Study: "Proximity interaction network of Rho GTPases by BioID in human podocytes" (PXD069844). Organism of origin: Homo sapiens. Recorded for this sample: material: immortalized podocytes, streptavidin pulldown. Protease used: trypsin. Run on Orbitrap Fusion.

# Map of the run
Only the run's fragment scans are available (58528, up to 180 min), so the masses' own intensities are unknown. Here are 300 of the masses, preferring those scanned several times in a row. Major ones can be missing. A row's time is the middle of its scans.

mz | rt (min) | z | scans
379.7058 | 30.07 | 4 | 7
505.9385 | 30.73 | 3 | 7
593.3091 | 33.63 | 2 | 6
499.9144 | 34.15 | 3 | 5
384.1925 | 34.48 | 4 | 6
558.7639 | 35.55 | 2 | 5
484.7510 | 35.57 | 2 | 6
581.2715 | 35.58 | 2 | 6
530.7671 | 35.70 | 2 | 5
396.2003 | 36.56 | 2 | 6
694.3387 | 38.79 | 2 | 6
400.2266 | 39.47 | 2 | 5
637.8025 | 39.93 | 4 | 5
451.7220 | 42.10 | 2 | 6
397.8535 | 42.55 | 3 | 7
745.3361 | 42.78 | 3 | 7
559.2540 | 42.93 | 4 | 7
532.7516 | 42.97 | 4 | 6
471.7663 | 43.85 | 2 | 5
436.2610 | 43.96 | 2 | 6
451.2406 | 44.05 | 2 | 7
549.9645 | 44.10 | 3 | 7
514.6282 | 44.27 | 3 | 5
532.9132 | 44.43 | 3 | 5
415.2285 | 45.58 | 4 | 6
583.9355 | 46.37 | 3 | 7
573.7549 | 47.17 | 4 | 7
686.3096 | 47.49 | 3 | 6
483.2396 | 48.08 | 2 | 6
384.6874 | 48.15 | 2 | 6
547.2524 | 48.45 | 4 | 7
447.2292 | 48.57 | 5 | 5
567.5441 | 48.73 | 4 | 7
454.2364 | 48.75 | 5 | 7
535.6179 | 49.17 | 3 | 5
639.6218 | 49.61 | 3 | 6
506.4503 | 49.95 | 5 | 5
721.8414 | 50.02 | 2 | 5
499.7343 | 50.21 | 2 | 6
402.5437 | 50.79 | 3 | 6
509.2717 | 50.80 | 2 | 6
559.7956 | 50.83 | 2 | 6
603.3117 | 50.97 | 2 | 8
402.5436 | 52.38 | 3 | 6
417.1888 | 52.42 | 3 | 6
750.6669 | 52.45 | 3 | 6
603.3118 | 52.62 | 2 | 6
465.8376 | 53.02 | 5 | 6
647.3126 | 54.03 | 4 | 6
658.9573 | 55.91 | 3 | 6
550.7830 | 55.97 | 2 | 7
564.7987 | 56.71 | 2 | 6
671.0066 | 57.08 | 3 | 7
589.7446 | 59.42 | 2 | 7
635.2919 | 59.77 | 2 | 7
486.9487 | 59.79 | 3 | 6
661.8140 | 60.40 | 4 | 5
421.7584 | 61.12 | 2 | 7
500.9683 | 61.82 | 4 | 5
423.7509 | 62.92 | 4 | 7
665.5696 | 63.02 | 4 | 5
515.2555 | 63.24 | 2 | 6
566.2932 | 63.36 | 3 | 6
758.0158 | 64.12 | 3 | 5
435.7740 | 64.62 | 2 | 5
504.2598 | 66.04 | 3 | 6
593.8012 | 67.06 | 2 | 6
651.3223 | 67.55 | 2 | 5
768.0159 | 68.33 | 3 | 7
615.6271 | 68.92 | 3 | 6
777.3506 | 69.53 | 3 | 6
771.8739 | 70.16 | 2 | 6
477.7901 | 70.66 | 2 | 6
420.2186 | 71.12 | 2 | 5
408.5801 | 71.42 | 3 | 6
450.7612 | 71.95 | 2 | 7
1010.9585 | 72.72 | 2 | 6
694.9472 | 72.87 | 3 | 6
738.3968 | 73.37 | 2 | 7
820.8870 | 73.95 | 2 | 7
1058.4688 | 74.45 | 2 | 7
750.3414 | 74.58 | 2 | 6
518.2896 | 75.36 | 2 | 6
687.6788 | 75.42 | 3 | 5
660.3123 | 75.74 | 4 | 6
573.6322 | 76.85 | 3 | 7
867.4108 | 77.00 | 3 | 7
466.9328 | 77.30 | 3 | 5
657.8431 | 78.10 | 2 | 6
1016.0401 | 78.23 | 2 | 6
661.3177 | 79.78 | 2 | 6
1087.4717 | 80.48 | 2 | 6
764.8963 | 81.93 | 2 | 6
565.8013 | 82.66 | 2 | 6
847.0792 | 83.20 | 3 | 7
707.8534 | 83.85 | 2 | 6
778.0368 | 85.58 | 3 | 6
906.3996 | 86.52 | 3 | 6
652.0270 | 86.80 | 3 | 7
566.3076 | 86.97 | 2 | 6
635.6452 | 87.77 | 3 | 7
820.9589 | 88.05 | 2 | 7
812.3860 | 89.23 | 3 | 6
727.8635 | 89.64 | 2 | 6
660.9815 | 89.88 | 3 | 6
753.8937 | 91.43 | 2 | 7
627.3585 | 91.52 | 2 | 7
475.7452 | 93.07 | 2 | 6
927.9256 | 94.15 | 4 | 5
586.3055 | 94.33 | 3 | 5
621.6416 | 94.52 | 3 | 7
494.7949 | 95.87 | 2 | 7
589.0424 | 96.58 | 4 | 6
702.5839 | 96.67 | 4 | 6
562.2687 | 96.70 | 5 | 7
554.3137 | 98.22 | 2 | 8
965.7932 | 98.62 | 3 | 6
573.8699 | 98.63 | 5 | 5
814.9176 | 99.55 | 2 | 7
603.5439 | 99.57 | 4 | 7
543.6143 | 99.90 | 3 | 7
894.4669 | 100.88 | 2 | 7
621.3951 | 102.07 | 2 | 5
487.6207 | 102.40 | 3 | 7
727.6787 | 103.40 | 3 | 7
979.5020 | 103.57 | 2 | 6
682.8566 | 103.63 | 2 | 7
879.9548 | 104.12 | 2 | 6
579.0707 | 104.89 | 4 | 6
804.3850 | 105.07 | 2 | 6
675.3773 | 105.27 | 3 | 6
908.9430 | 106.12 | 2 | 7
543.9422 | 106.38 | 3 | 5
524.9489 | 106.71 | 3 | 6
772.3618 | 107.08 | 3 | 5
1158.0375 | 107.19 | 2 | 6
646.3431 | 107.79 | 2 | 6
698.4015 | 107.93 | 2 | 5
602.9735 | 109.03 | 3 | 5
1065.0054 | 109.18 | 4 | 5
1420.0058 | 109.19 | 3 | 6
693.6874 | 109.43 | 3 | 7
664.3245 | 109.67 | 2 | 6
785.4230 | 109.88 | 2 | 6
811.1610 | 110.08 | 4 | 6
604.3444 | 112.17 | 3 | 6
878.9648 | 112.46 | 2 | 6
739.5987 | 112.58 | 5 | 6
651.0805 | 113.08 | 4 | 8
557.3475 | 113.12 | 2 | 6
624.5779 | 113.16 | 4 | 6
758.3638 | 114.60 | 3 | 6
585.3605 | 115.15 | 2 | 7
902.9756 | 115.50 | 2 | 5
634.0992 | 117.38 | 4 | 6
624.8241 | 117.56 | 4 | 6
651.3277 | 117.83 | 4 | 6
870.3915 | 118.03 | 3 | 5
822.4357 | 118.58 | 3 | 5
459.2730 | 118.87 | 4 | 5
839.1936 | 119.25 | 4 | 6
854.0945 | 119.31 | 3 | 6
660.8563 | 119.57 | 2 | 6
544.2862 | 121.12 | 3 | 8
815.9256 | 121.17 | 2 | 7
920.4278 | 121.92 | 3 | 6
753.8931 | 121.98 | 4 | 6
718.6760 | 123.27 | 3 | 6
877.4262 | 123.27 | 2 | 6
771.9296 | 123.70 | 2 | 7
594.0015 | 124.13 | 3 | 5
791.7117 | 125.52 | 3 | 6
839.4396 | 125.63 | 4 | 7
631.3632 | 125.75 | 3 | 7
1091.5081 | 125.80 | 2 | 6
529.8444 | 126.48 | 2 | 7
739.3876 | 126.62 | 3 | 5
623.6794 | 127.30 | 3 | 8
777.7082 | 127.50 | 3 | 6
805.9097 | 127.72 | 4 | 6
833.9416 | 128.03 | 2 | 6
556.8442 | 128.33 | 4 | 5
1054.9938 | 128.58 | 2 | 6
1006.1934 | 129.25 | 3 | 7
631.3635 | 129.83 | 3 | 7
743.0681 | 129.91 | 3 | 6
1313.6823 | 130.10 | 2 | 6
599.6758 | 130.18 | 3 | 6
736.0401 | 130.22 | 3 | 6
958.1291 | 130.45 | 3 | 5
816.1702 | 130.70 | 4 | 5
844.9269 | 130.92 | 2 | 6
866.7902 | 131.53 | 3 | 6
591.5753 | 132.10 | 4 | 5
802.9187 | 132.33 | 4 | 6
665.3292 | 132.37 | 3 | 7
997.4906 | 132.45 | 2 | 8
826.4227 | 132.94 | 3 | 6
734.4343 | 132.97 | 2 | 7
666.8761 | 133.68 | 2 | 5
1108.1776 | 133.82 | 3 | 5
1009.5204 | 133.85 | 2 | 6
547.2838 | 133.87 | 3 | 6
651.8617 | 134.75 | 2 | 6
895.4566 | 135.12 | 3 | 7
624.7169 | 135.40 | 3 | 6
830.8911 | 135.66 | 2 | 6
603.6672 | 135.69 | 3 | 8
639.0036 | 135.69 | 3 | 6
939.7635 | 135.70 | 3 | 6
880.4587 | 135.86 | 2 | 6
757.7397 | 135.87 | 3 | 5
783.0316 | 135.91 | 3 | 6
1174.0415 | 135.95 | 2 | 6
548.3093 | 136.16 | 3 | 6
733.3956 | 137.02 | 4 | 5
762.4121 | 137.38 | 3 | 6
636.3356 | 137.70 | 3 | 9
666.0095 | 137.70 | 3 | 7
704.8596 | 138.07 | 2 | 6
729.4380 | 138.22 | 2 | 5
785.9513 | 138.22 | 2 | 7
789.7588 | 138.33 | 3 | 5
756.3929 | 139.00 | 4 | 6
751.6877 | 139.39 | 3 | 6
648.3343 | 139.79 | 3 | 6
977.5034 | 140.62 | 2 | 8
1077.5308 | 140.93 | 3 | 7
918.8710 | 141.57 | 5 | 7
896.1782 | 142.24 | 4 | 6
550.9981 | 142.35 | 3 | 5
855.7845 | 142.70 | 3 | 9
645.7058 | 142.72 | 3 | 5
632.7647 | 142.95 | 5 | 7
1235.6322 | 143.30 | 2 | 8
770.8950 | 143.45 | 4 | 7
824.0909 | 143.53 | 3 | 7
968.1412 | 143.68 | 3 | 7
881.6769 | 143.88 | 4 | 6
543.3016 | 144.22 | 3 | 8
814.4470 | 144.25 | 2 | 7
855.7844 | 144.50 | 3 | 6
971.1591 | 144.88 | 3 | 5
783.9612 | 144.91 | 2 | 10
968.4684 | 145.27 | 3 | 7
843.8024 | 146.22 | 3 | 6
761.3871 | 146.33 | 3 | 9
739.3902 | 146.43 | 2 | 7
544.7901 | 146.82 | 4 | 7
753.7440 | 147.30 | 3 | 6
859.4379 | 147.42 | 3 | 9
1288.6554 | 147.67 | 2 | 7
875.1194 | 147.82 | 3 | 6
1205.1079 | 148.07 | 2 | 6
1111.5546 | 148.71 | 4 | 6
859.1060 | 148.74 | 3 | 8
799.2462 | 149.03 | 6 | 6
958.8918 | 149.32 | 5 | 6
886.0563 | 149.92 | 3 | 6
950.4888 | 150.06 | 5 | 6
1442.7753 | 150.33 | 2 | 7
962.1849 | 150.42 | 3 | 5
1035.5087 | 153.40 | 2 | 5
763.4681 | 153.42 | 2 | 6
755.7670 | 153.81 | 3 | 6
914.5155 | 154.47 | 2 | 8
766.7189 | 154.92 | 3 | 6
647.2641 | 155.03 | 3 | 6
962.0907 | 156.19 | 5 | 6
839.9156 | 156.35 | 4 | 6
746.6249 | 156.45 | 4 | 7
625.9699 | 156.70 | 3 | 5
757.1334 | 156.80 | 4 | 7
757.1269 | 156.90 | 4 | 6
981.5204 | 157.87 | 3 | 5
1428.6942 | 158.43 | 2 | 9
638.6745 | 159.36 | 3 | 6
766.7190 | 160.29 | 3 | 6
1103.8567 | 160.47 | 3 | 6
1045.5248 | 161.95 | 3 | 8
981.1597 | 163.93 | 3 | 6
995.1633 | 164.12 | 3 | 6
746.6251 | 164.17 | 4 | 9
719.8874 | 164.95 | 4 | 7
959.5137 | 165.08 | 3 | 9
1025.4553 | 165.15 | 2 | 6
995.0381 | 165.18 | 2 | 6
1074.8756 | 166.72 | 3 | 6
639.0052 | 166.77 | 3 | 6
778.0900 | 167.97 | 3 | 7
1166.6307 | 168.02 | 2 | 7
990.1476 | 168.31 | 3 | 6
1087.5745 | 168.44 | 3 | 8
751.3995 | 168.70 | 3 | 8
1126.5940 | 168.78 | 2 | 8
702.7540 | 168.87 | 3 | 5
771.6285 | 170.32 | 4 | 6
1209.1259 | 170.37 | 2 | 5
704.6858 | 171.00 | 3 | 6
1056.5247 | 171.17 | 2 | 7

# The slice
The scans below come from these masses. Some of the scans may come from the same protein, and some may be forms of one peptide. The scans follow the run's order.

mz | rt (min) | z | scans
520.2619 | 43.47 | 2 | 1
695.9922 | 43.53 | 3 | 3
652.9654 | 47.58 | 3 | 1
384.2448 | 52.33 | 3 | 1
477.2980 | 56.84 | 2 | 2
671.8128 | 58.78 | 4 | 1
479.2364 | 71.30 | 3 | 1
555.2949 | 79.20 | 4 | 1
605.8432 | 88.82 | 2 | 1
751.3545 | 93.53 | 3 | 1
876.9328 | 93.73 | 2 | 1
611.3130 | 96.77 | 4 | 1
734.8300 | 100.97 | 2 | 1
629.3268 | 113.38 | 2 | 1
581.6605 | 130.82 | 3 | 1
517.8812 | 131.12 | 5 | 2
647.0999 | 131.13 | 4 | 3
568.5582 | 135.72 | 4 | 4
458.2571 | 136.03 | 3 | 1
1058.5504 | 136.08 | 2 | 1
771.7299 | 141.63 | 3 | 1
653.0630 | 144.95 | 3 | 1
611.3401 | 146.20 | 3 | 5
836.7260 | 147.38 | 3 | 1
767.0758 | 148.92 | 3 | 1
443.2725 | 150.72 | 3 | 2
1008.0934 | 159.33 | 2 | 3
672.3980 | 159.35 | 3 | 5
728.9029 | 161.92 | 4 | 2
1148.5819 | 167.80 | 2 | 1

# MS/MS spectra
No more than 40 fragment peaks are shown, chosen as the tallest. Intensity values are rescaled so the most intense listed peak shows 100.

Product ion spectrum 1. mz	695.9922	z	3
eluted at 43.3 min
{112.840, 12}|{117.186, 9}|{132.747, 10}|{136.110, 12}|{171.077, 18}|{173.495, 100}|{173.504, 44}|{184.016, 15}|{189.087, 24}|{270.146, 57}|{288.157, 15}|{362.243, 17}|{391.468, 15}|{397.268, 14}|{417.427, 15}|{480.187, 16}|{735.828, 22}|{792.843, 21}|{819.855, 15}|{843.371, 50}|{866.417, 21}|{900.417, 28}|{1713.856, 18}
Candidates, best first: {"STVLTN(deam)GEAAM(ox)QSSNSESKK": "55%", "STVLTNGEAAM(ox)Q(deam)SSNSESKK": "20%", "STVLTNGEAAM(ox)QSSN(deam)SESKK": "10%"}
Protein: ATP-dependent RNA helicase DDX18 (DDX18, Q9NVP1)
Assigned peaks (first sequence): 362.243 is y3 | 866.417 is y8 | 792.843 is y15(2+) | 843.371 is y16(2+) | 189.087 is b2 | 288.157 is b3 | 171.077 is b2-H2O | 270.146 is b3-H2O

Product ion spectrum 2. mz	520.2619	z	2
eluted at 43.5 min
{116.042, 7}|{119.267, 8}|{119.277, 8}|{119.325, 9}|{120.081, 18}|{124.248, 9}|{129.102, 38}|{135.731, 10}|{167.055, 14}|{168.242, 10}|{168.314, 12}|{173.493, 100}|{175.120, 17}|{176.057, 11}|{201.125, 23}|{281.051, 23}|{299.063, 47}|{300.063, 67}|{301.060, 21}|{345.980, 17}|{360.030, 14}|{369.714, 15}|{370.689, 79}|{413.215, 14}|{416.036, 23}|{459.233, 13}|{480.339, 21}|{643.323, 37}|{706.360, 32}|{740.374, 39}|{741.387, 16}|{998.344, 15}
Candidates, best first: unidentified

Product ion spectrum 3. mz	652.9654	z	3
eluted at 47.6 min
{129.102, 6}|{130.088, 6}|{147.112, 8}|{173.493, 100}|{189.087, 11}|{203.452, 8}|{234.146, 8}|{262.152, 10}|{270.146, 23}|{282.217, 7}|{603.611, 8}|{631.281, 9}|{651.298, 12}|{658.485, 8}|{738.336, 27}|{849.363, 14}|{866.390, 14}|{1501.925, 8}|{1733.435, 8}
Candidates, best first: {"STVLTNGEAAM(ox)QSSNSESK": "90%"}
Protein: ATP-dependent RNA helicase DDX18 (DDX18, Q9NVP1)
Assigned peaks: 147.112 is y1 | 234.146 is y2 | 651.298 is y6 | 738.336 is y7 | 866.390 is y8 | 189.087 is b2 | 129.102 is y1-H2O | 130.088 is y1-NH3 | 849.363 is y8-NH3 | 270.146 is b3-H2O

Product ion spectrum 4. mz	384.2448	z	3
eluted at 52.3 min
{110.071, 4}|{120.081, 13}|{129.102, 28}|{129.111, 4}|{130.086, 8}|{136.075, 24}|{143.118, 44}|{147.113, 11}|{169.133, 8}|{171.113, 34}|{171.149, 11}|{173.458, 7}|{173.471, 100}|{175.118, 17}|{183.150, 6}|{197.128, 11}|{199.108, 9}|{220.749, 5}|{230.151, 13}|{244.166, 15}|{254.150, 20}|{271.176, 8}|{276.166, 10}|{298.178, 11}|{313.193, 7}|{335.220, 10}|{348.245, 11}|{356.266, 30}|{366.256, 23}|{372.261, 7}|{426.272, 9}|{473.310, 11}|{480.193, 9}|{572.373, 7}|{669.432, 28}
Candidates, best first: {"AVLPTPVTKPK": "99%"}
Protein: Lysine-specific demethylase PHF2 (PHF2, O75151)
Assigned peaks: 147.113 is y1 | 244.166 is y2 | 372.261 is y3 | 473.310 is y4 | 572.373 is y5 | 669.432 is y6 | 335.220 is y6(2+) | 171.113 is b2 | 129.102 is y1-H2O | 130.086 is y1-NH3 | 143.118 is a2 | 298.178 is internal-TPV | 426.272 is internal-PVTK

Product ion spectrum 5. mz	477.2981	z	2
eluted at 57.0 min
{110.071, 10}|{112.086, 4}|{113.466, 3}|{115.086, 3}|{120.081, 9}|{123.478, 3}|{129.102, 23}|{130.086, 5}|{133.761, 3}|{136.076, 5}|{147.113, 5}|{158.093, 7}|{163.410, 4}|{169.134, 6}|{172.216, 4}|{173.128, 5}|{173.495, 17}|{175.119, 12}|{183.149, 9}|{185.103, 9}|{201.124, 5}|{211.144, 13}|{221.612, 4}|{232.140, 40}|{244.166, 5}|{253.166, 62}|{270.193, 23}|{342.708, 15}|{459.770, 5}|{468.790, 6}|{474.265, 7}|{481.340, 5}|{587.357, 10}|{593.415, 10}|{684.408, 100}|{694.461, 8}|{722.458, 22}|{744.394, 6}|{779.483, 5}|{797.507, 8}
Candidates, best first: {"IRPLLEGR": "99%"}
Protein: ATP-dependent RNA helicase DDX18 (DDX18, Q9NVP1)
Assigned peaks: 175.119 is y1 | 232.140 is y2 | 474.265 is y4 | 587.357 is y5 | 684.408 is y6 | 342.708 is y6(2+) | 270.193 is b2 | 593.415 is b5 | 722.458 is b6 | 779.483 is b7 | 158.093 is y1-NH3 | 253.166 is b2-NH3 | 694.461 is a6 | 468.790 is prec-NH3(2+) | 183.149 is internal-PL-CO | 211.144 is internal-PL | 112.086 is imm(R-NH3)

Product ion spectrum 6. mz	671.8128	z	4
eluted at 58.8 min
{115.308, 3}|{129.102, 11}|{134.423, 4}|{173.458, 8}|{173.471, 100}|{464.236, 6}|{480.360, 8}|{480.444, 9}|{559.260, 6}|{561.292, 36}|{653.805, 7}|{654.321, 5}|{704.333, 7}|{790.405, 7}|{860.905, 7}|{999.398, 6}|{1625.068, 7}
Candidates, best first: {"KKPFM(ox)LDEEGDTQTEETQPSETK": "90%"}
Protein: Eukaryotic translation initiation factor 2 subunit 2 (EIF2S2, P20042)
Assigned peaks: 464.236 is y4 | 561.292 is y5 | 790.405 is y7 | 129.102 is b2(2+) | 653.805 is b11(2+) | 704.333 is b12(2+) | 559.260 is b9-NH3(2+)

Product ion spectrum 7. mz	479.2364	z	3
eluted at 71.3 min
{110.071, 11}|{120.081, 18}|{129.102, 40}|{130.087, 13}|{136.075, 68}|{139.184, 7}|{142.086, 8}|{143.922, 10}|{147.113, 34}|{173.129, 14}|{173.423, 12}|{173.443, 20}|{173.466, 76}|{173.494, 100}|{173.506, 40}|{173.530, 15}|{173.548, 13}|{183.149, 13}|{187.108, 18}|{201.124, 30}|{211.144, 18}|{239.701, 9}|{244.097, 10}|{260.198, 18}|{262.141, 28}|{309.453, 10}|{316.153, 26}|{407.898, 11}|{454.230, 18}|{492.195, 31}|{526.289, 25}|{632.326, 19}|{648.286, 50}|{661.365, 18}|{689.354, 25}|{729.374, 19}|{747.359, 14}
Candidates, best first: {"K(cm)EPLYVGVDDDK": "75%", "another sequence or form": "25%"}
Protein: ATP-dependent RNA helicase DDX18 (DDX18, Q9NVP1), if the peptide is right
Assigned peaks: 147.113 is y1 | 262.141 is y2 | 492.195 is y4 | 648.286 is y6 | 747.359 is y7 | 316.153 is b2 | 526.289 is b4 | 689.354 is b5 | 129.102 is y1-H2O | 130.087 is y1-NH3 | 136.075 is imm(Y)

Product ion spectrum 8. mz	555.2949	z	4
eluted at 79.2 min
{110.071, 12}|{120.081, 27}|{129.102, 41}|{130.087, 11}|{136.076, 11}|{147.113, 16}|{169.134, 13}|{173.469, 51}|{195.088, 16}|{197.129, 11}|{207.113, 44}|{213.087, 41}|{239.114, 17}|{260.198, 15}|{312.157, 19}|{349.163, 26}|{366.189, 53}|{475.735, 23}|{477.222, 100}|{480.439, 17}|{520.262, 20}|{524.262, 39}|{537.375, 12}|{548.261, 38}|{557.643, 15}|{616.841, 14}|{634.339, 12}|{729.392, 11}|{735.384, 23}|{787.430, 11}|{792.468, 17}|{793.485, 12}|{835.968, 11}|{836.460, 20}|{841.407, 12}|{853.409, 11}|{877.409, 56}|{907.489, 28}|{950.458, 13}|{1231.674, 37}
Candidates, best first: {"HGPGQAPDVKPVQN(deam)GSQLFIK": "98%"}
Protein: Lysine-specific demethylase PHF2 (PHF2, O75151)
Assigned peaks: 147.113 is y1 | 260.198 is y2 | 792.468 is y7 | 907.489 is y8 | 1231.674 is y11 | 787.430 is y14(2+) | 835.968 is y15(2+) | 557.643 is y15(3+) | 195.088 is b2 | 349.163 is b4 | 477.222 is b5 | 239.114 is b5(2+) | 548.261 is b6 | 524.262 is b16(3+) | 129.102 is y1-H2O | 130.087 is y1-NH3 | 841.407 is b9-H2O | 520.262 is a6 | 169.134 is internal-PV-CO | 197.129 is internal-PV | 213.087 is internal-PD | 312.157 is internal-PDV | 110.071 is imm(H) | 120.081 is imm(F)

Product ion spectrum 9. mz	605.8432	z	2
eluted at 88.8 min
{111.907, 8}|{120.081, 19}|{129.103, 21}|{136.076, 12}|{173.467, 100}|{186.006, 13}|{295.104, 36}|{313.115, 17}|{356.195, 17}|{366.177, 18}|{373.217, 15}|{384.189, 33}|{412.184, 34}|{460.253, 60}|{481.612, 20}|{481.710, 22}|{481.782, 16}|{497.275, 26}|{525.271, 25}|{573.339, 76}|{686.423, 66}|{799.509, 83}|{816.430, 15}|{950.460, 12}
Candidates, best first: {"N(-nh3)GTGVLILSPTR": "70%", "another sequence or form": "30%"}
Protein: ATP-dependent RNA helicase DDX18 (DDX18, Q9NVP1), if the peptide is right
Assigned peaks: 373.217 is y3 | 460.253 is y4 | 573.339 is y5 | 686.423 is y6 | 799.509 is y7 | 313.115 is b4 | 412.184 is b5 | 525.271 is b6 | 356.195 is y3-NH3 | 295.104 is b4-H2O | 384.189 is a5 | 497.275 is a6

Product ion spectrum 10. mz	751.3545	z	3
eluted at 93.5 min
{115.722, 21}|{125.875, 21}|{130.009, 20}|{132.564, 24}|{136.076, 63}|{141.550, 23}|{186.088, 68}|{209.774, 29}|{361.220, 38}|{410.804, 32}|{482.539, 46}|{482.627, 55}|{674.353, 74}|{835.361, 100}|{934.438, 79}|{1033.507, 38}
Candidates, best first: {"ANATVDGLEQGYVVC(cm)PSEK(cm)R": "40%", "another sequence or form": "60%"}
Protein: ATP-dependent RNA helicase DDX18 (DDX18, Q9NVP1), if the peptide is right
Assigned peaks: 361.220 is y2 | 674.353 is y5 | 835.361 is y6 | 934.438 is y7 | 1033.507 is y8 | 186.088 is b2 | 136.076 is imm(Y)

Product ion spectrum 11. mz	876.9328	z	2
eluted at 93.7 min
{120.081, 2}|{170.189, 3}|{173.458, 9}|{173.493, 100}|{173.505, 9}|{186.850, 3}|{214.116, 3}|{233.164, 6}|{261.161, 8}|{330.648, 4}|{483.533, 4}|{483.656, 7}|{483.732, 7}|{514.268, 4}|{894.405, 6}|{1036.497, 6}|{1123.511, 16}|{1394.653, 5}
Candidates, best first: {"IFVGNVSAAC(cm)TSQELR": "60%", "another sequence or form": "40%"}
Protein: RNA-binding protein 14 (RBM14, Q96PK6), if the peptide is right
Assigned peaks: 894.405 is y7 | 1123.511 is y10 | 261.161 is b2 | 514.268 is b5-NH3 | 233.164 is a2 | 120.081 is imm(F)

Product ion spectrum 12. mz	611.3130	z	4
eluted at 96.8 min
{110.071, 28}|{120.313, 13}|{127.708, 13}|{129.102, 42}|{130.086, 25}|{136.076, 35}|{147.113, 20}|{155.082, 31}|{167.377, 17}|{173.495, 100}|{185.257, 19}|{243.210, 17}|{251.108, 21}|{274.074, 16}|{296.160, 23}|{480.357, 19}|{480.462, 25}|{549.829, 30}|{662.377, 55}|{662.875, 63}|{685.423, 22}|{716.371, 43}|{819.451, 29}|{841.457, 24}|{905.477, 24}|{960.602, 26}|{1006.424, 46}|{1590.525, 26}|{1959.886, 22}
Candidates, best first: {"(pyro)-QALAEHEDELPEHFKPSQLIK": "90%"}
Protein: Lysine-specific demethylase PHF2 (PHF2, O75151)
Assigned peaks: 147.113 is y1 | 685.423 is y6 | 960.602 is y8 | 662.377 is y11(2+) | 905.477 is y15(2+) | 716.371 is y18(3+) | 296.160 is b3 | 1006.424 is b9 | 129.102 is y1-H2O | 130.086 is y1-NH3 | 155.082 is a2 | 110.071 is imm(H) | 662.875 is y11(2+) 13C

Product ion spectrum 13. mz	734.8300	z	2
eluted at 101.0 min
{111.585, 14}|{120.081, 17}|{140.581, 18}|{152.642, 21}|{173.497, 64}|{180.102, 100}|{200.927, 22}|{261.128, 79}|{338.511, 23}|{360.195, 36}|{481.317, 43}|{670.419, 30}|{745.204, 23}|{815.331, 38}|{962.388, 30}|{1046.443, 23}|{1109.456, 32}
Candidates, best first: {"LM(ox)VFFSSC(cm)M(ox)SVK": "90%"}
Protein: ATP-dependent RNA helicase DDX18 (DDX18, Q9NVP1)
Assigned peaks: 815.331 is y7 | 962.388 is y8 | 1109.456 is y9 | 261.128 is b2 | 360.195 is b3 | 120.081 is imm(F)

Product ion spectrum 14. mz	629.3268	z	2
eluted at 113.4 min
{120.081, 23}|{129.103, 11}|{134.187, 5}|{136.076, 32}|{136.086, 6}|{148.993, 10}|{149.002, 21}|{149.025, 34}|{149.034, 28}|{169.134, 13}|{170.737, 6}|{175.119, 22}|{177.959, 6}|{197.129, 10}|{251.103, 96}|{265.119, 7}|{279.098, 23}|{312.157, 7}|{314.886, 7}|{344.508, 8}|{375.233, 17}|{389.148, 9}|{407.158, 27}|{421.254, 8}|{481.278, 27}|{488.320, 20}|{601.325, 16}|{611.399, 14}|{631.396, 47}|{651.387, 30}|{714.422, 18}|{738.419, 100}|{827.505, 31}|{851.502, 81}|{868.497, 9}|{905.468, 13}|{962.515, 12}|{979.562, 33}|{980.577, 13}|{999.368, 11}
Candidates, best first: {"DYQLSYLSLR": "99%"}
Protein: Sodium bicarbonate cotransporter 3 (SLC4A7, Q9Y6M7)
Assigned peaks: 175.119 is y1 | 375.233 is y3 | 488.320 is y4 | 651.387 is y5 | 738.419 is y6 | 851.502 is y7 | 979.562 is y8 | 279.098 is b2 | 407.158 is b3 | 481.278 is y8-H2O(2+) | 389.148 is b3-H2O | 251.103 is a2 | 136.076 is imm(Y)

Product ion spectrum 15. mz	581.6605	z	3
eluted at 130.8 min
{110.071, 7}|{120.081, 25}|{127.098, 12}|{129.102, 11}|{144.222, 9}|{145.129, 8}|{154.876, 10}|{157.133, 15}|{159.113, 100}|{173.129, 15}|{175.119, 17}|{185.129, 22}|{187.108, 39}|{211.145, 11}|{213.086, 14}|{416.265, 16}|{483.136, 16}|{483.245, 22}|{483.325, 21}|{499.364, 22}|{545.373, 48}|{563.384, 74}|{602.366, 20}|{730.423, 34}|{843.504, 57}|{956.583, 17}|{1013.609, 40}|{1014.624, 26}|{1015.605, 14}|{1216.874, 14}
Candidates, best first: {"SVLAETEGILQK(cm)LQR": "75%", "another sequence or form": "25%"}
Protein: Kinectin (KTN1, Q86UP2), if the peptide is right
Assigned peaks: 175.119 is y1 | 416.265 is y3 | 602.366 is y4 | 730.423 is y5 | 843.504 is y6 | 956.583 is y7 | 1013.609 is y8 | 187.108 is b2 | 159.113 is a2 | 157.133 is internal-LA-CO | 185.129 is internal-LA

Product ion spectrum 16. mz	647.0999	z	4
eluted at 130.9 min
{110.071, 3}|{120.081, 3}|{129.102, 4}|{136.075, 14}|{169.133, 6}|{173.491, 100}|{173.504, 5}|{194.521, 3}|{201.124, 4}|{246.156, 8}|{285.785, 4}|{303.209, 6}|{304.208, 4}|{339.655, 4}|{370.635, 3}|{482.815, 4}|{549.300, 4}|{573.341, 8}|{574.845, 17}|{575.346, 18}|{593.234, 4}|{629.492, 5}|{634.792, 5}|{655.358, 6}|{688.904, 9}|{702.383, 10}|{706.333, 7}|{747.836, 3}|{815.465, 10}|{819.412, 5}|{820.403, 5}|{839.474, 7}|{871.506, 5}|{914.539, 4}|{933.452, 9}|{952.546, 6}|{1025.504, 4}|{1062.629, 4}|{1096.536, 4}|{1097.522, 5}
Candidates, best first: {"YHYELLNYIDLPVLAIHGK(cm)QK": "35%", "another sequence or form": "65%"}
Protein: ATP-dependent RNA helicase DDX18 (DDX18, Q9NVP1), if the peptide is right
Assigned peaks: 655.358 is y5 | 839.474 is y7 | 952.546 is y8 | 574.845 is y10(2+) | 688.904 is y12(2+) | 593.234 is b4 | 706.333 is b5 | 819.412 is b6 | 933.452 is b7 | 1096.536 is b8 | 129.102 is y1-H2O | 110.071 is imm(H) | 136.075 is imm(Y) | 575.346 is y10(2+) 13C

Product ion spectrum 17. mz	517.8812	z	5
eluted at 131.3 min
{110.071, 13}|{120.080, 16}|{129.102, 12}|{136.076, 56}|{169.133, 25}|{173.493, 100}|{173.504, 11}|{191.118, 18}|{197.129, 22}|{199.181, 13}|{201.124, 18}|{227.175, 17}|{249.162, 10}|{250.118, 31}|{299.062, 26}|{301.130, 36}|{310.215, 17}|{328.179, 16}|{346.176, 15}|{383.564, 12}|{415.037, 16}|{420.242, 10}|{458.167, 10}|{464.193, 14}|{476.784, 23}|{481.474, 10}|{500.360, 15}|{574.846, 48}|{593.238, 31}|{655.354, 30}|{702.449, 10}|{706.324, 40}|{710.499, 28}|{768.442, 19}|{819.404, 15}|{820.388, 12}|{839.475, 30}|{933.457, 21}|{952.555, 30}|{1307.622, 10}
Candidates, best first: {"YHYELLNYIDLPVLAIHGK(cm)QK": "70%", "another sequence or form": "30%"}
Protein: ATP-dependent RNA helicase DDX18 (DDX18, Q9NVP1), if the peptide is right
Assigned peaks: 655.354 is y5 | 328.179 is y5(2+) | 768.442 is y6 | 839.475 is y7 | 420.242 is y7(2+) | 952.555 is y8 | 476.784 is y8(2+) | 574.846 is y10(2+) | 383.564 is y10(3+) | 301.130 is b2 | 464.193 is b3 | 593.238 is b4 | 706.324 is b5 | 819.404 is b6 | 933.457 is b7 | 129.102 is y1-H2O | 169.133 is internal-PV-CO | 197.129 is internal-PV | 199.181 is internal-LL-CO | 227.175 is internal-LL | 310.215 is internal-LPV | 110.071 is imm(H) | 136.076 is imm(Y)

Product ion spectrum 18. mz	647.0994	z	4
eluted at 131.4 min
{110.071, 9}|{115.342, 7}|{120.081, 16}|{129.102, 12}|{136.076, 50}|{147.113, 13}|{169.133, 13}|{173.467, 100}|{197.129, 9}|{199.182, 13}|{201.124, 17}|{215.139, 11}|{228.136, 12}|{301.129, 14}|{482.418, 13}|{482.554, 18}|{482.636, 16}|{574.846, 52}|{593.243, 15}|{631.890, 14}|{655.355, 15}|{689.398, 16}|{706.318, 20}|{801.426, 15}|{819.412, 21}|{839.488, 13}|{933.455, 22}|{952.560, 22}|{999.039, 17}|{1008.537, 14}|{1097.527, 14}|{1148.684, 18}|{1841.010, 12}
Candidates, best first: {"YHYELLNYIDLPVLAIHGK(cm)QK": "70%", "another sequence or form": "30%"}
Protein: ATP-dependent RNA helicase DDX18 (DDX18, Q9NVP1), if the peptide is right
Assigned peaks: 147.113 is y1 | 655.355 is y5 | 839.488 is y7 | 952.560 is y8 | 1148.684 is y10 | 574.846 is y10(2+) | 301.129 is b2 | 593.243 is b4 | 706.318 is b5 | 819.412 is b6 | 933.455 is b7 | 129.102 is y1-H2O | 169.133 is internal-PV-CO | 197.129 is internal-PV | 228.136 is internal-LN | 110.071 is imm(H) | 136.076 is imm(Y)

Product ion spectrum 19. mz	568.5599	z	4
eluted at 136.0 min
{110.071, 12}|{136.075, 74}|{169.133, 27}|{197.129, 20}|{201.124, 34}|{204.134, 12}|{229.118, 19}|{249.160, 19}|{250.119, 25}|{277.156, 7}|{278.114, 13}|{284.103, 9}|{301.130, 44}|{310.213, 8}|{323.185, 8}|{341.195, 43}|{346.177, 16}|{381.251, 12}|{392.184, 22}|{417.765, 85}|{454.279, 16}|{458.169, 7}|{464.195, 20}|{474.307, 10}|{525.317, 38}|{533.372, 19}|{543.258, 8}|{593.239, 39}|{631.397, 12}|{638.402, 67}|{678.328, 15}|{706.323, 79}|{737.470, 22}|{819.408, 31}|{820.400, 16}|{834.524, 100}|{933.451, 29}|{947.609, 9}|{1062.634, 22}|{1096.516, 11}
Candidates, best first: {"YHYELLNYIDLPVLAIHGK": "99%"}
Protein: ATP-dependent RNA helicase DDX18 (DDX18, Q9NVP1)
Assigned peaks: 204.134 is y2 | 341.195 is y3 | 454.279 is y4 | 525.317 is y5 | 638.402 is y6 | 737.470 is y7 | 834.524 is y8 | 417.765 is y8(2+) | 947.609 is y9 | 474.307 is y9(2+) | 1062.634 is y10 | 301.130 is b2 | 464.195 is b3 | 593.239 is b4 | 706.323 is b5 | 819.408 is b6 | 933.451 is b7 | 1096.516 is b8 | 323.185 is y3-H2O | 678.328 is a5 | 169.133 is internal-PV-CO | 197.129 is internal-PV | 201.124 is internal-ID-CO | 229.118 is internal-ID | 249.160 is internal-YI-CO | 250.119 is internal-NY-CO | 277.156 is internal-YI | 278.114 is internal-NY | 310.213 is internal-LPV | 381.251 is internal-PVLA | 392.184 is internal-YID | 543.258 is internal-HYEL | 631.397 is internal-PVLAIH | 110.071 is imm(H) | 136.075 is imm(Y)

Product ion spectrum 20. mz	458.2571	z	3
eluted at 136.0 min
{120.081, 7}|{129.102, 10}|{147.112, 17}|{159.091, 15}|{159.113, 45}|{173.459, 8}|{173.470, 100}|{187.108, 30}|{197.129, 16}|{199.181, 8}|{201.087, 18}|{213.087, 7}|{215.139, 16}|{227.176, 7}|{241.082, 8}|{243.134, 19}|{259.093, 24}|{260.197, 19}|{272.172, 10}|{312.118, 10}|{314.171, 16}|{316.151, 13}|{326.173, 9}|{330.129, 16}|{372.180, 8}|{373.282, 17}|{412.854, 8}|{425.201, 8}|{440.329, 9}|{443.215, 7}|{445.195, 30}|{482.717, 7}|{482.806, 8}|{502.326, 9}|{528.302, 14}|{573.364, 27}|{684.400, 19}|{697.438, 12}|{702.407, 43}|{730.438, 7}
Candidates, best first: {"SVEELLEAELLK": "99%"}
Protein: Kinectin (KTN1, Q86UP2)
Assigned peaks: 147.112 is y1 | 260.197 is y2 | 373.282 is y3 | 502.326 is y4 | 573.364 is y5 | 702.407 is y6 | 187.108 is b2 | 316.151 is b3 | 445.195 is b4 | 129.102 is y1-H2O | 684.400 is y6-H2O | 159.113 is a2 | 312.118 is internal-EAE-H2O | 314.171 is internal-LEA | 330.129 is internal-EAE | 372.180 is internal-EEL | 443.215 is internal-LEAE

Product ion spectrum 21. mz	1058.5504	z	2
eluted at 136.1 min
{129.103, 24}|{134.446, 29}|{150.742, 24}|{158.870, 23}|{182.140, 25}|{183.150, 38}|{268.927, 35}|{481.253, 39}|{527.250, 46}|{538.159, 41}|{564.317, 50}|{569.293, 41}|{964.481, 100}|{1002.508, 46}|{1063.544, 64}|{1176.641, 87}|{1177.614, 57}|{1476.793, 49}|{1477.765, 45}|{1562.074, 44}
Candidates, best first: {"IPTGAEASNVLVGEVDFLER": "90%"}
Protein: Sodium bicarbonate cotransporter 3 (SLC4A7, Q9Y6M7)
Assigned peaks: 564.317 is y4 | 964.481 is y8 | 1063.544 is y9 | 1176.641 is y10 | 1476.793 is y13 | 569.293 is b6 | 183.150 is a2 | 527.250 is internal-PTGAEA

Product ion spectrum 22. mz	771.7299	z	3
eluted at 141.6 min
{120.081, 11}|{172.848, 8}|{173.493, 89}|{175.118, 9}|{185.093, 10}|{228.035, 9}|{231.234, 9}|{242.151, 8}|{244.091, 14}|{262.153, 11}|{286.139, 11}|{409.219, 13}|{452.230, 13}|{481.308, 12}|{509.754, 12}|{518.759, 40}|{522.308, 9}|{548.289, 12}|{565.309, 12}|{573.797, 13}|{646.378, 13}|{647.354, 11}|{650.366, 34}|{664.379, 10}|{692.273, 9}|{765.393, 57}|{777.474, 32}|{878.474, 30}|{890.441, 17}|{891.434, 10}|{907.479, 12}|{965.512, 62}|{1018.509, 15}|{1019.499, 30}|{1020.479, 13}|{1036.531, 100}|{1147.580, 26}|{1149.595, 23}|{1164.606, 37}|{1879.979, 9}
Candidates, best first: {"QSVHIVENEIQASIDQIFSR": "99%"}
Protein: Golgi SNAP receptor complex member 2 (GOSR2, O14653)
Assigned peaks: 175.118 is y1 | 262.153 is y2 | 409.219 is y3 | 522.308 is y4 | 650.366 is y5 | 765.393 is y6 | 878.474 is y7 | 965.512 is y8 | 1036.531 is y9 | 1164.606 is y10 | 452.230 is b4 | 565.309 is b5 | 664.379 is b6 | 907.479 is b8 | 518.759 is b9(2+) | 1149.595 is b10 | 1147.580 is y10-NH3 | 573.797 is y10-H2O(2+) | 548.289 is b5-NH3 | 646.378 is b6-H2O | 647.354 is b6-NH3 | 890.441 is b8-NH3 | 1018.509 is b9-H2O | 1019.499 is b9-NH3 | 509.754 is b9-H2O(2+) | 242.151 is internal-IQ | 120.081 is imm(F)

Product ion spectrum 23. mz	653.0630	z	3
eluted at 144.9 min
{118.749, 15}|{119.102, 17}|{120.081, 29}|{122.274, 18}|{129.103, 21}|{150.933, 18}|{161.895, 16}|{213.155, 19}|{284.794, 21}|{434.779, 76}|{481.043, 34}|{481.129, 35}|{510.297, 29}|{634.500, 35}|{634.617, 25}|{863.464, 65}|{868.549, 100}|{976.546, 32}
Candidates, best first: {"TGSGKTLAFLIPAVELIVK": "60%", "another sequence or form": "40%"}
Protein: ATP-dependent RNA helicase DDX18 (DDX18, Q9NVP1), if the peptide is right
Assigned peaks: 868.549 is y8 | 434.779 is y8(2+) | 863.464 is b9 | 976.546 is b10 | 129.103 is y1-H2O | 120.081 is imm(F)

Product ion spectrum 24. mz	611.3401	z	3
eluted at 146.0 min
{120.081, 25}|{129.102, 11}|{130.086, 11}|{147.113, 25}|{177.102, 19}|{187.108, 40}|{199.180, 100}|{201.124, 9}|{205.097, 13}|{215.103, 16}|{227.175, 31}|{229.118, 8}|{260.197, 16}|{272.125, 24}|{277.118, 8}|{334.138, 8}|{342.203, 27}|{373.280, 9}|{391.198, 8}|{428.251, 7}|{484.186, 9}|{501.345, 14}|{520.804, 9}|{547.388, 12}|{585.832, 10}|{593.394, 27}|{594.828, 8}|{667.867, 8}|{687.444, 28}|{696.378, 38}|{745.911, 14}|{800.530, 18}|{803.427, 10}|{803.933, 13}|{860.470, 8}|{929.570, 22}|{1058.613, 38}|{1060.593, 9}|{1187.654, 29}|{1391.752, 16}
Candidates, best first: {"ILDVGFEEELK(cm)QIIK": "75%", "another sequence or form": "25%"}
Protein: ATP-dependent RNA helicase DDX18 (DDX18, Q9NVP1), if the peptide is right
Assigned peaks: 147.113 is y1 | 260.197 is y2 | 373.280 is y3 | 501.345 is y4 | 687.444 is y5 | 800.530 is y6 | 929.570 is y7 | 1058.613 is y8 | 1187.654 is y9 | 667.867 is y10(2+) | 1391.752 is y11 | 696.378 is y11(2+) | 745.911 is y12(2+) | 803.427 is y13(2+) | 227.175 is b2 | 342.203 is b3 | 129.102 is y1-H2O | 130.086 is y1-NH3 | 520.804 is y8-H2O(2+) | 199.180 is a2 | 177.102 is internal-GF-CO | 187.108 is internal-DV-CO | 201.124 is internal-LD-CO | 205.097 is internal-GF | 215.103 is internal-DV | 229.118 is internal-LD | 272.125 is internal-DVG | 277.118 is internal-FE | 428.251 is internal-LK(cm)Q | 120.081 is imm(F) | 803.933 is y13(2+) 13C

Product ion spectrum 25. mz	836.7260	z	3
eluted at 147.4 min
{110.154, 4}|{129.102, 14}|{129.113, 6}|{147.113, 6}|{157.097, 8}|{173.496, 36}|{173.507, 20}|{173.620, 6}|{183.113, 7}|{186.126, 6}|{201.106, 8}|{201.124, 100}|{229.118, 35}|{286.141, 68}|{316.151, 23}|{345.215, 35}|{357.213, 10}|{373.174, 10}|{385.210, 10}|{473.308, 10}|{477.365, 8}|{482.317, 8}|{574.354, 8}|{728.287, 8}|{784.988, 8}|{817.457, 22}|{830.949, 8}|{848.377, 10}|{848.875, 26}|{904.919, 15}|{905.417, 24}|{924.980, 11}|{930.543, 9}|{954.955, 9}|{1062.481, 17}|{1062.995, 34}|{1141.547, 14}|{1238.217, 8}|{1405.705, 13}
Candidates, best first: {"DLGVTDVLC(cm)EAC(cm)DQLGWTKPTK": "99%"}
Protein: Probable ATP-dependent RNA helicase DDX47 (DDX47, Q9H0S4)
Assigned peaks: 147.113 is y1 | 345.215 is y3 | 473.308 is y4 | 574.354 is y5 | 817.457 is y7 | 930.543 is y8 | 1405.705 is y12 | 848.377 is y14(2+) | 904.919 is y15(2+) | 1062.481 is y18(2+) | 229.118 is b2 | 286.141 is b3 | 385.210 is b4 | 129.102 is y1-H2O | 201.124 is a2 | 357.213 is a4 | 157.097 is internal-GV | 316.151 is internal-VTD | 373.174 is internal-GVTD | 905.417 is y15(2+) 13C

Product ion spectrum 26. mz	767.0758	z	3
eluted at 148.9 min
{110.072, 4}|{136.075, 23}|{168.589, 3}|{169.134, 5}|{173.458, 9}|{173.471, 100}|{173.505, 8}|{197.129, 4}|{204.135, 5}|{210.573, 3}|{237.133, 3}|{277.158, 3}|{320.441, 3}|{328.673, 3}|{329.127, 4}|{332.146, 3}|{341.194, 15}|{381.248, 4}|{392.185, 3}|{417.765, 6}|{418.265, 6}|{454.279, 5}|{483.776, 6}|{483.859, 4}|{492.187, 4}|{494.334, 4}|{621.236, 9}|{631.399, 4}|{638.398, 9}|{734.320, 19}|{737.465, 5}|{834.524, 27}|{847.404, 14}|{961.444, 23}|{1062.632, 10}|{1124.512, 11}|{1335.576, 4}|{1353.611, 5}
Compared with scan 19, the neutral mass is about 28.00 Da heavier. Recurring here: scan 19's y2, y3, y4, y6, y7, y8, y8(2+) and y10. Shifted by that mass: that scan's b2 to 329.127, b3 to 492.187, b4 to 621.236, b5 to 734.320, b6 to 847.404.
Candidates, best first: {"(fo)-YHYELLNYIDLPVLAIHGK": "90%"}
Protein: ATP-dependent RNA helicase DDX18 (DDX18, Q9NVP1)
Assigned peaks: 204.135 is y2 | 341.194 is y3 | 454.279 is y4 | 638.398 is y6 | 737.465 is y7 | 834.524 is y8 | 417.765 is y8(2+) | 1062.632 is y10 | 329.127 is b2 | 492.187 is b3 | 621.236 is b4 | 734.320 is b5 | 847.404 is b6 | 961.444 is b7 | 1124.512 is b8 | 1335.576 is b10-NH3 | 169.134 is internal-PV-CO | 197.129 is internal-PV | 277.158 is internal-YI | 381.248 is internal-PVLA | 392.185 is internal-YID | 494.334 is internal-PVLAI | 631.399 is internal-PVLAIH | 110.072 is imm(H) | 136.075 is imm(Y) | 418.265 is y8(2+) 13C

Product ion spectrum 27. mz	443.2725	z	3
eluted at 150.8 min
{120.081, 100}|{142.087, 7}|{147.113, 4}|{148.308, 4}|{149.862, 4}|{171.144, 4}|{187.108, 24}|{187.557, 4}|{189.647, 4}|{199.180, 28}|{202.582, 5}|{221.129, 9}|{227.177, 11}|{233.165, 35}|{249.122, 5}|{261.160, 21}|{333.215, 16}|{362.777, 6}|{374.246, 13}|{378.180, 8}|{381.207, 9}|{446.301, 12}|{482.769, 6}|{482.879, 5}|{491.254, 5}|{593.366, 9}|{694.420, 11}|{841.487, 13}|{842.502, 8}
Candidates, best first: {"FLLLFTFLK(cm)K": "65%", "FLLLFTFLKK(cm)": "5%", "another sequence or form": "30%"}
Protein: ATP-dependent RNA helicase DDX18 (DDX18, Q9NVP1), if the peptide is right
Assigned peaks (first sequence): 147.113 is y1 | 333.215 is y2 | 446.301 is y3 | 593.366 is y4 | 694.420 is y5 | 841.487 is y6 | 261.160 is b2 | 374.246 is b3 | 233.165 is a2 | 199.180 is internal-LL-CO | 221.129 is internal-FT-CO | 227.177 is internal-LL | 249.122 is internal-FT | 120.081 is imm(F)

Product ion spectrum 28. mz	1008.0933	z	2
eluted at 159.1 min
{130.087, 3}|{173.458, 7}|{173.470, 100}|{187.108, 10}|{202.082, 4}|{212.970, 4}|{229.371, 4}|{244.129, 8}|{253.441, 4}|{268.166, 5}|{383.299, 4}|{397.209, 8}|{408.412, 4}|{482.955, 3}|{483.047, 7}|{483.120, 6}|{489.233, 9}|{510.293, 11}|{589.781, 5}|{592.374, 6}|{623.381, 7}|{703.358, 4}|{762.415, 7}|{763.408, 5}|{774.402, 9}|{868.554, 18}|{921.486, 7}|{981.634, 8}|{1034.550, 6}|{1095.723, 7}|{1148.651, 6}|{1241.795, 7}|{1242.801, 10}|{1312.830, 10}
Candidates, best first: {"TGSGK(cm)TLAFLIPAVELIVK": "35%", "another sequence or form": "65%"}
Protein: ATP-dependent RNA helicase DDX18 (DDX18, Q9NVP1), if the peptide is right
Assigned peaks: 868.554 is y8 | 981.634 is y9 | 1241.795 is y11 | 1312.830 is y12 | 489.233 is b5 | 703.358 is b7 | 774.402 is b8 | 921.486 is b9 | 1034.550 is b10 | 130.087 is y1-NH3 | 763.408 is b15-H2O(2+) | 202.082 is internal-GSG | 268.166 is internal-PAV | 397.209 is internal-PAVE | 510.293 is internal-PAVEL | 623.381 is internal-PAVELI | 1242.801 is y11 13C

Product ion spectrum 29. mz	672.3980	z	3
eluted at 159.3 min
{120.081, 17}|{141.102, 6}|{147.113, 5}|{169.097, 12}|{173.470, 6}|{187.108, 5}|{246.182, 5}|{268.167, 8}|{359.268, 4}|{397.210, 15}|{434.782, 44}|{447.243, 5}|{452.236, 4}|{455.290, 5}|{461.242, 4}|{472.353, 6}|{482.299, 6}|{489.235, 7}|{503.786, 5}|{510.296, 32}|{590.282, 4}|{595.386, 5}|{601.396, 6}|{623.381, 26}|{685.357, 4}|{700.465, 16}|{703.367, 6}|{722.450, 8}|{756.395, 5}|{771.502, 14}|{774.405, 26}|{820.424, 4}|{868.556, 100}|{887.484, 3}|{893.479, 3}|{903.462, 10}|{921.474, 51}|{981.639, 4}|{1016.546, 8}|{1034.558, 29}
Candidates, best first: {"TGSGK(cm)TLAFLIPAVELIVK": "70%", "another sequence or form": "30%"}
Protein: ATP-dependent RNA helicase DDX18 (DDX18, Q9NVP1), if the peptide is right
Assigned peaks: 147.113 is y1 | 246.182 is y2 | 359.268 is y3 | 472.353 is y4 | 601.396 is y5 | 700.465 is y6 | 771.502 is y7 | 868.556 is y8 | 434.782 is y8(2+) | 981.639 is y9 | 489.235 is b5 | 590.282 is b6 | 703.367 is b7 | 774.405 is b8 | 921.474 is b9 | 461.242 is b9(2+) | 1034.558 is b10 | 685.357 is b7-H2O | 756.395 is b8-H2O | 903.462 is b9-H2O | 452.236 is b9-H2O(2+) | 1016.546 is b10-H2O | 893.479 is a9 | 141.102 is internal-PA-CO | 169.097 is internal-PA | 268.167 is internal-PAV | 397.210 is internal-PAVE | 455.290 is internal-VELI | 510.296 is internal-PAVEL | 623.381 is internal-PAVELI | 120.081 is imm(F)

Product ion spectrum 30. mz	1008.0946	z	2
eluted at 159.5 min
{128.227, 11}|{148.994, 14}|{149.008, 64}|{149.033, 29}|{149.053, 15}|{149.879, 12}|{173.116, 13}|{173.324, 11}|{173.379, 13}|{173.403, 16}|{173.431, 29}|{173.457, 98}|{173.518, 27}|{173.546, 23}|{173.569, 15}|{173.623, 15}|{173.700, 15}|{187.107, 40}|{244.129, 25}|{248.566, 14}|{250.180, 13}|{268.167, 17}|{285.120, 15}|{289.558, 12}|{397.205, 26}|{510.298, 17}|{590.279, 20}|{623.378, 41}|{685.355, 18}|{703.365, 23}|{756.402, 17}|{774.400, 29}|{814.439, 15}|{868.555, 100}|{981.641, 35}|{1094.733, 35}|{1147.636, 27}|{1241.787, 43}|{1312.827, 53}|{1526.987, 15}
Candidates, best first: {"TGSGK(cm)TLAFLIPAVELIVK": "40%", "another sequence or form": "60%"}
Protein: ATP-dependent RNA helicase DDX18 (DDX18, Q9NVP1), if the peptide is right
Assigned peaks: 868.555 is y8 | 981.641 is y9 | 1094.733 is y10 | 1241.787 is y11 | 1312.827 is y12 | 590.279 is b6 | 703.365 is b7 | 774.400 is b8 | 1147.636 is b11 | 285.120 is b4-H2O | 685.355 is b7-H2O | 268.167 is internal-PAV | 623.378 is internal-PAVELI

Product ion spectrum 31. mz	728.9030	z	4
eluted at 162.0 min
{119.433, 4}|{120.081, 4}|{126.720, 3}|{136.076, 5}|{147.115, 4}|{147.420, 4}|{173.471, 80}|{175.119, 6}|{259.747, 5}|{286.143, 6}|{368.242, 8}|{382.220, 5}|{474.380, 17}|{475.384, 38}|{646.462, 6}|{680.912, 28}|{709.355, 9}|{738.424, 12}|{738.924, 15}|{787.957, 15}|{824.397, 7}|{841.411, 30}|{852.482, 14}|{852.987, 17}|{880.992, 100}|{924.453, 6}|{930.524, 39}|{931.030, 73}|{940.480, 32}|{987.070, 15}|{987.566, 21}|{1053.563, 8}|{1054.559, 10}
Candidates, best first: {"IPTGAEASNVLVGEVDFLERPIIAFVR": "90%"}
Protein: Sodium bicarbonate cotransporter 3 (SLC4A7, Q9Y6M7)
Assigned peaks: 175.119 is y1 | 680.912 is y11(2+) | 738.424 is y12(2+) | 787.957 is y13(2+) | 852.482 is y14(2+) | 880.992 is y15(2+) | 930.524 is y16(2+) | 987.070 is y17(2+) | 841.411 is b9 | 940.480 is b10 | 1053.563 is b11 | 709.355 is b8-H2O | 286.143 is internal-VGE | 120.081 is imm(F) | 738.924 is y12(2+) 13C | 852.987 is y14(2+) 13C | 931.030 is y16(2+) 13C | 987.566 is y17(2+) 13C | 1054.559 is b11 13C

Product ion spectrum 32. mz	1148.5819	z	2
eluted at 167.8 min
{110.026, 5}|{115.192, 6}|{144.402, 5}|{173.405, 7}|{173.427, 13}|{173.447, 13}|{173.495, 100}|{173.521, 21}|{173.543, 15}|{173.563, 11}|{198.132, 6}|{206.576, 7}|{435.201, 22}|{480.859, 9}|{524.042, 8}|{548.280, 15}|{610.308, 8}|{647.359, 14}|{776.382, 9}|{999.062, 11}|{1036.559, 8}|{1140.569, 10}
Relative to scan 22, this peptide measures about 17.02 Da lighter. Shifted by that mass: scan 22's b4 to 435.201, b5 to 548.280, b6 to 647.359.
Candidates, best first: {"(pyro)-QSVHIVENEIQASIDQIFSR": "90%"}
Protein: Golgi SNAP receptor complex member 2 (GOSR2, O14653)
Assigned peaks: 1036.559 is y9 | 435.201 is b4 | 548.280 is b5 | 647.359 is b6 | 776.382 is b7

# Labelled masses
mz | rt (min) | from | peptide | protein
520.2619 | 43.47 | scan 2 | unlabelled | -
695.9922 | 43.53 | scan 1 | STVLTN(deam)GEAAM(ox)QSSNSESKK (site uncertain) | DDX18
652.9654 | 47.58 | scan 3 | STVLTNGEAAM(ox)QSSNSESK | DDX18
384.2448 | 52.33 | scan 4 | AVLPTPVTKPK | PHF2
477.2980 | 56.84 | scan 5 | IRPLLEGR | DDX18
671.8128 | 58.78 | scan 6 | KKPFM(ox)LDEEGDTQTEETQPSETK | EIF2S2
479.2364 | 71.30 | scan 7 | K(cm)EPLYVGVDDDK (uncertain) | DDX18, if the peptide is right
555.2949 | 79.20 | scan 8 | HGPGQAPDVKPVQN(deam)GSQLFIK | PHF2
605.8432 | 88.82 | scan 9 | N(-nh3)GTGVLILSPTR (uncertain) | DDX18, if the peptide is right
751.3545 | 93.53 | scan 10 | ANATVDGLEQGYVVC(cm)PSEK(cm)R (only a guess) | DDX18, if the peptide is right
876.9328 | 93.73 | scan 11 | IFVGNVSAAC(cm)TSQELR (uncertain) | RBM14, if the peptide is right
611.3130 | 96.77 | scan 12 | (pyro)-QALAEHEDELPEHFKPSQLIK | PHF2
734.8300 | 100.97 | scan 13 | LM(ox)VFFSSC(cm)M(ox)SVK | DDX18
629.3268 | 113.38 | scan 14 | DYQLSYLSLR | SLC4A7
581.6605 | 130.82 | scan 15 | SVLAETEGILQK(cm)LQR (uncertain) | KTN1, if the peptide is right
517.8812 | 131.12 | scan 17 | YHYELLNYIDLPVLAIHGK(cm)QK (uncertain) | DDX18, if the peptide is right
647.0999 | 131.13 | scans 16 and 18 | YHYELLNYIDLPVLAIHGK(cm)QK (uncertain) | DDX18, if the peptide is right
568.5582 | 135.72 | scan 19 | YHYELLNYIDLPVLAIHGK | DDX18
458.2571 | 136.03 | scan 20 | SVEELLEAELLK | KTN1
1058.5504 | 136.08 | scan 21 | IPTGAEASNVLVGEVDFLER | SLC4A7
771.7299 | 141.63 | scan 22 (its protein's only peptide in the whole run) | QSVHIVENEIQASIDQIFSR | GOSR2 (rests on one peptide)
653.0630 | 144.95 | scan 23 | TGSGKTLAFLIPAVELIVK (uncertain) | DDX18, if the peptide is right
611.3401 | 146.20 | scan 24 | ILDVGFEEELK(cm)QIIK (uncertain) | DDX18, if the peptide is right
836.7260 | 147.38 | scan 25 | DLGVTDVLC(cm)EAC(cm)DQLGWTKPTK | DDX47
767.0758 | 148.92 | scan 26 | (fo)-YHYELLNYIDLPVLAIHGK | DDX18
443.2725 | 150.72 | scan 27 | FLLLFTFLK(cm)K (uncertain) | DDX18, if the peptide is right
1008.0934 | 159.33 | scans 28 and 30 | TGSGK(cm)TLAFLIPAVELIVK (only a guess) | DDX18, if the peptide is right
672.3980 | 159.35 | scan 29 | TGSGK(cm)TLAFLIPAVELIVK (uncertain) | DDX18, if the peptide is right
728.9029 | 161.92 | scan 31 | IPTGAEASNVLVGEVDFLERPIIAFVR | SLC4A7
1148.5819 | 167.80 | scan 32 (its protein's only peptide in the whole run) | (pyro)-QSVHIVENEIQASIDQIFSR | GOSR2 (rests on one peptide)

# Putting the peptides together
- Scans 1, 3, 5, 13, 19 and 26: 5 peptides of ATP-dependent RNA helicase DDX18 (DDX18, Q9NVP1). These scans cover residues 90-109, 210-217 and 428-458 of its 670 residues. Scans 7, 9, 10, 16, 17, 18, 23, 24, 27, 28, 29 and 30 may belong here too.
- Scans 4, 8 and 12: 3 peptides of Lysine-specific demethylase PHF2 (PHF2, O75151). These scans cover residues 71-91, 413-433 and 712-722 of its 1096 residues.
- Scans 14, 21 and 31: 3 peptides of Sodium bicarbonate cotransporter 3 (SLC4A7, Q9Y6M7). These scans cover residues 422-448 and 684-693 of its 1214 residues.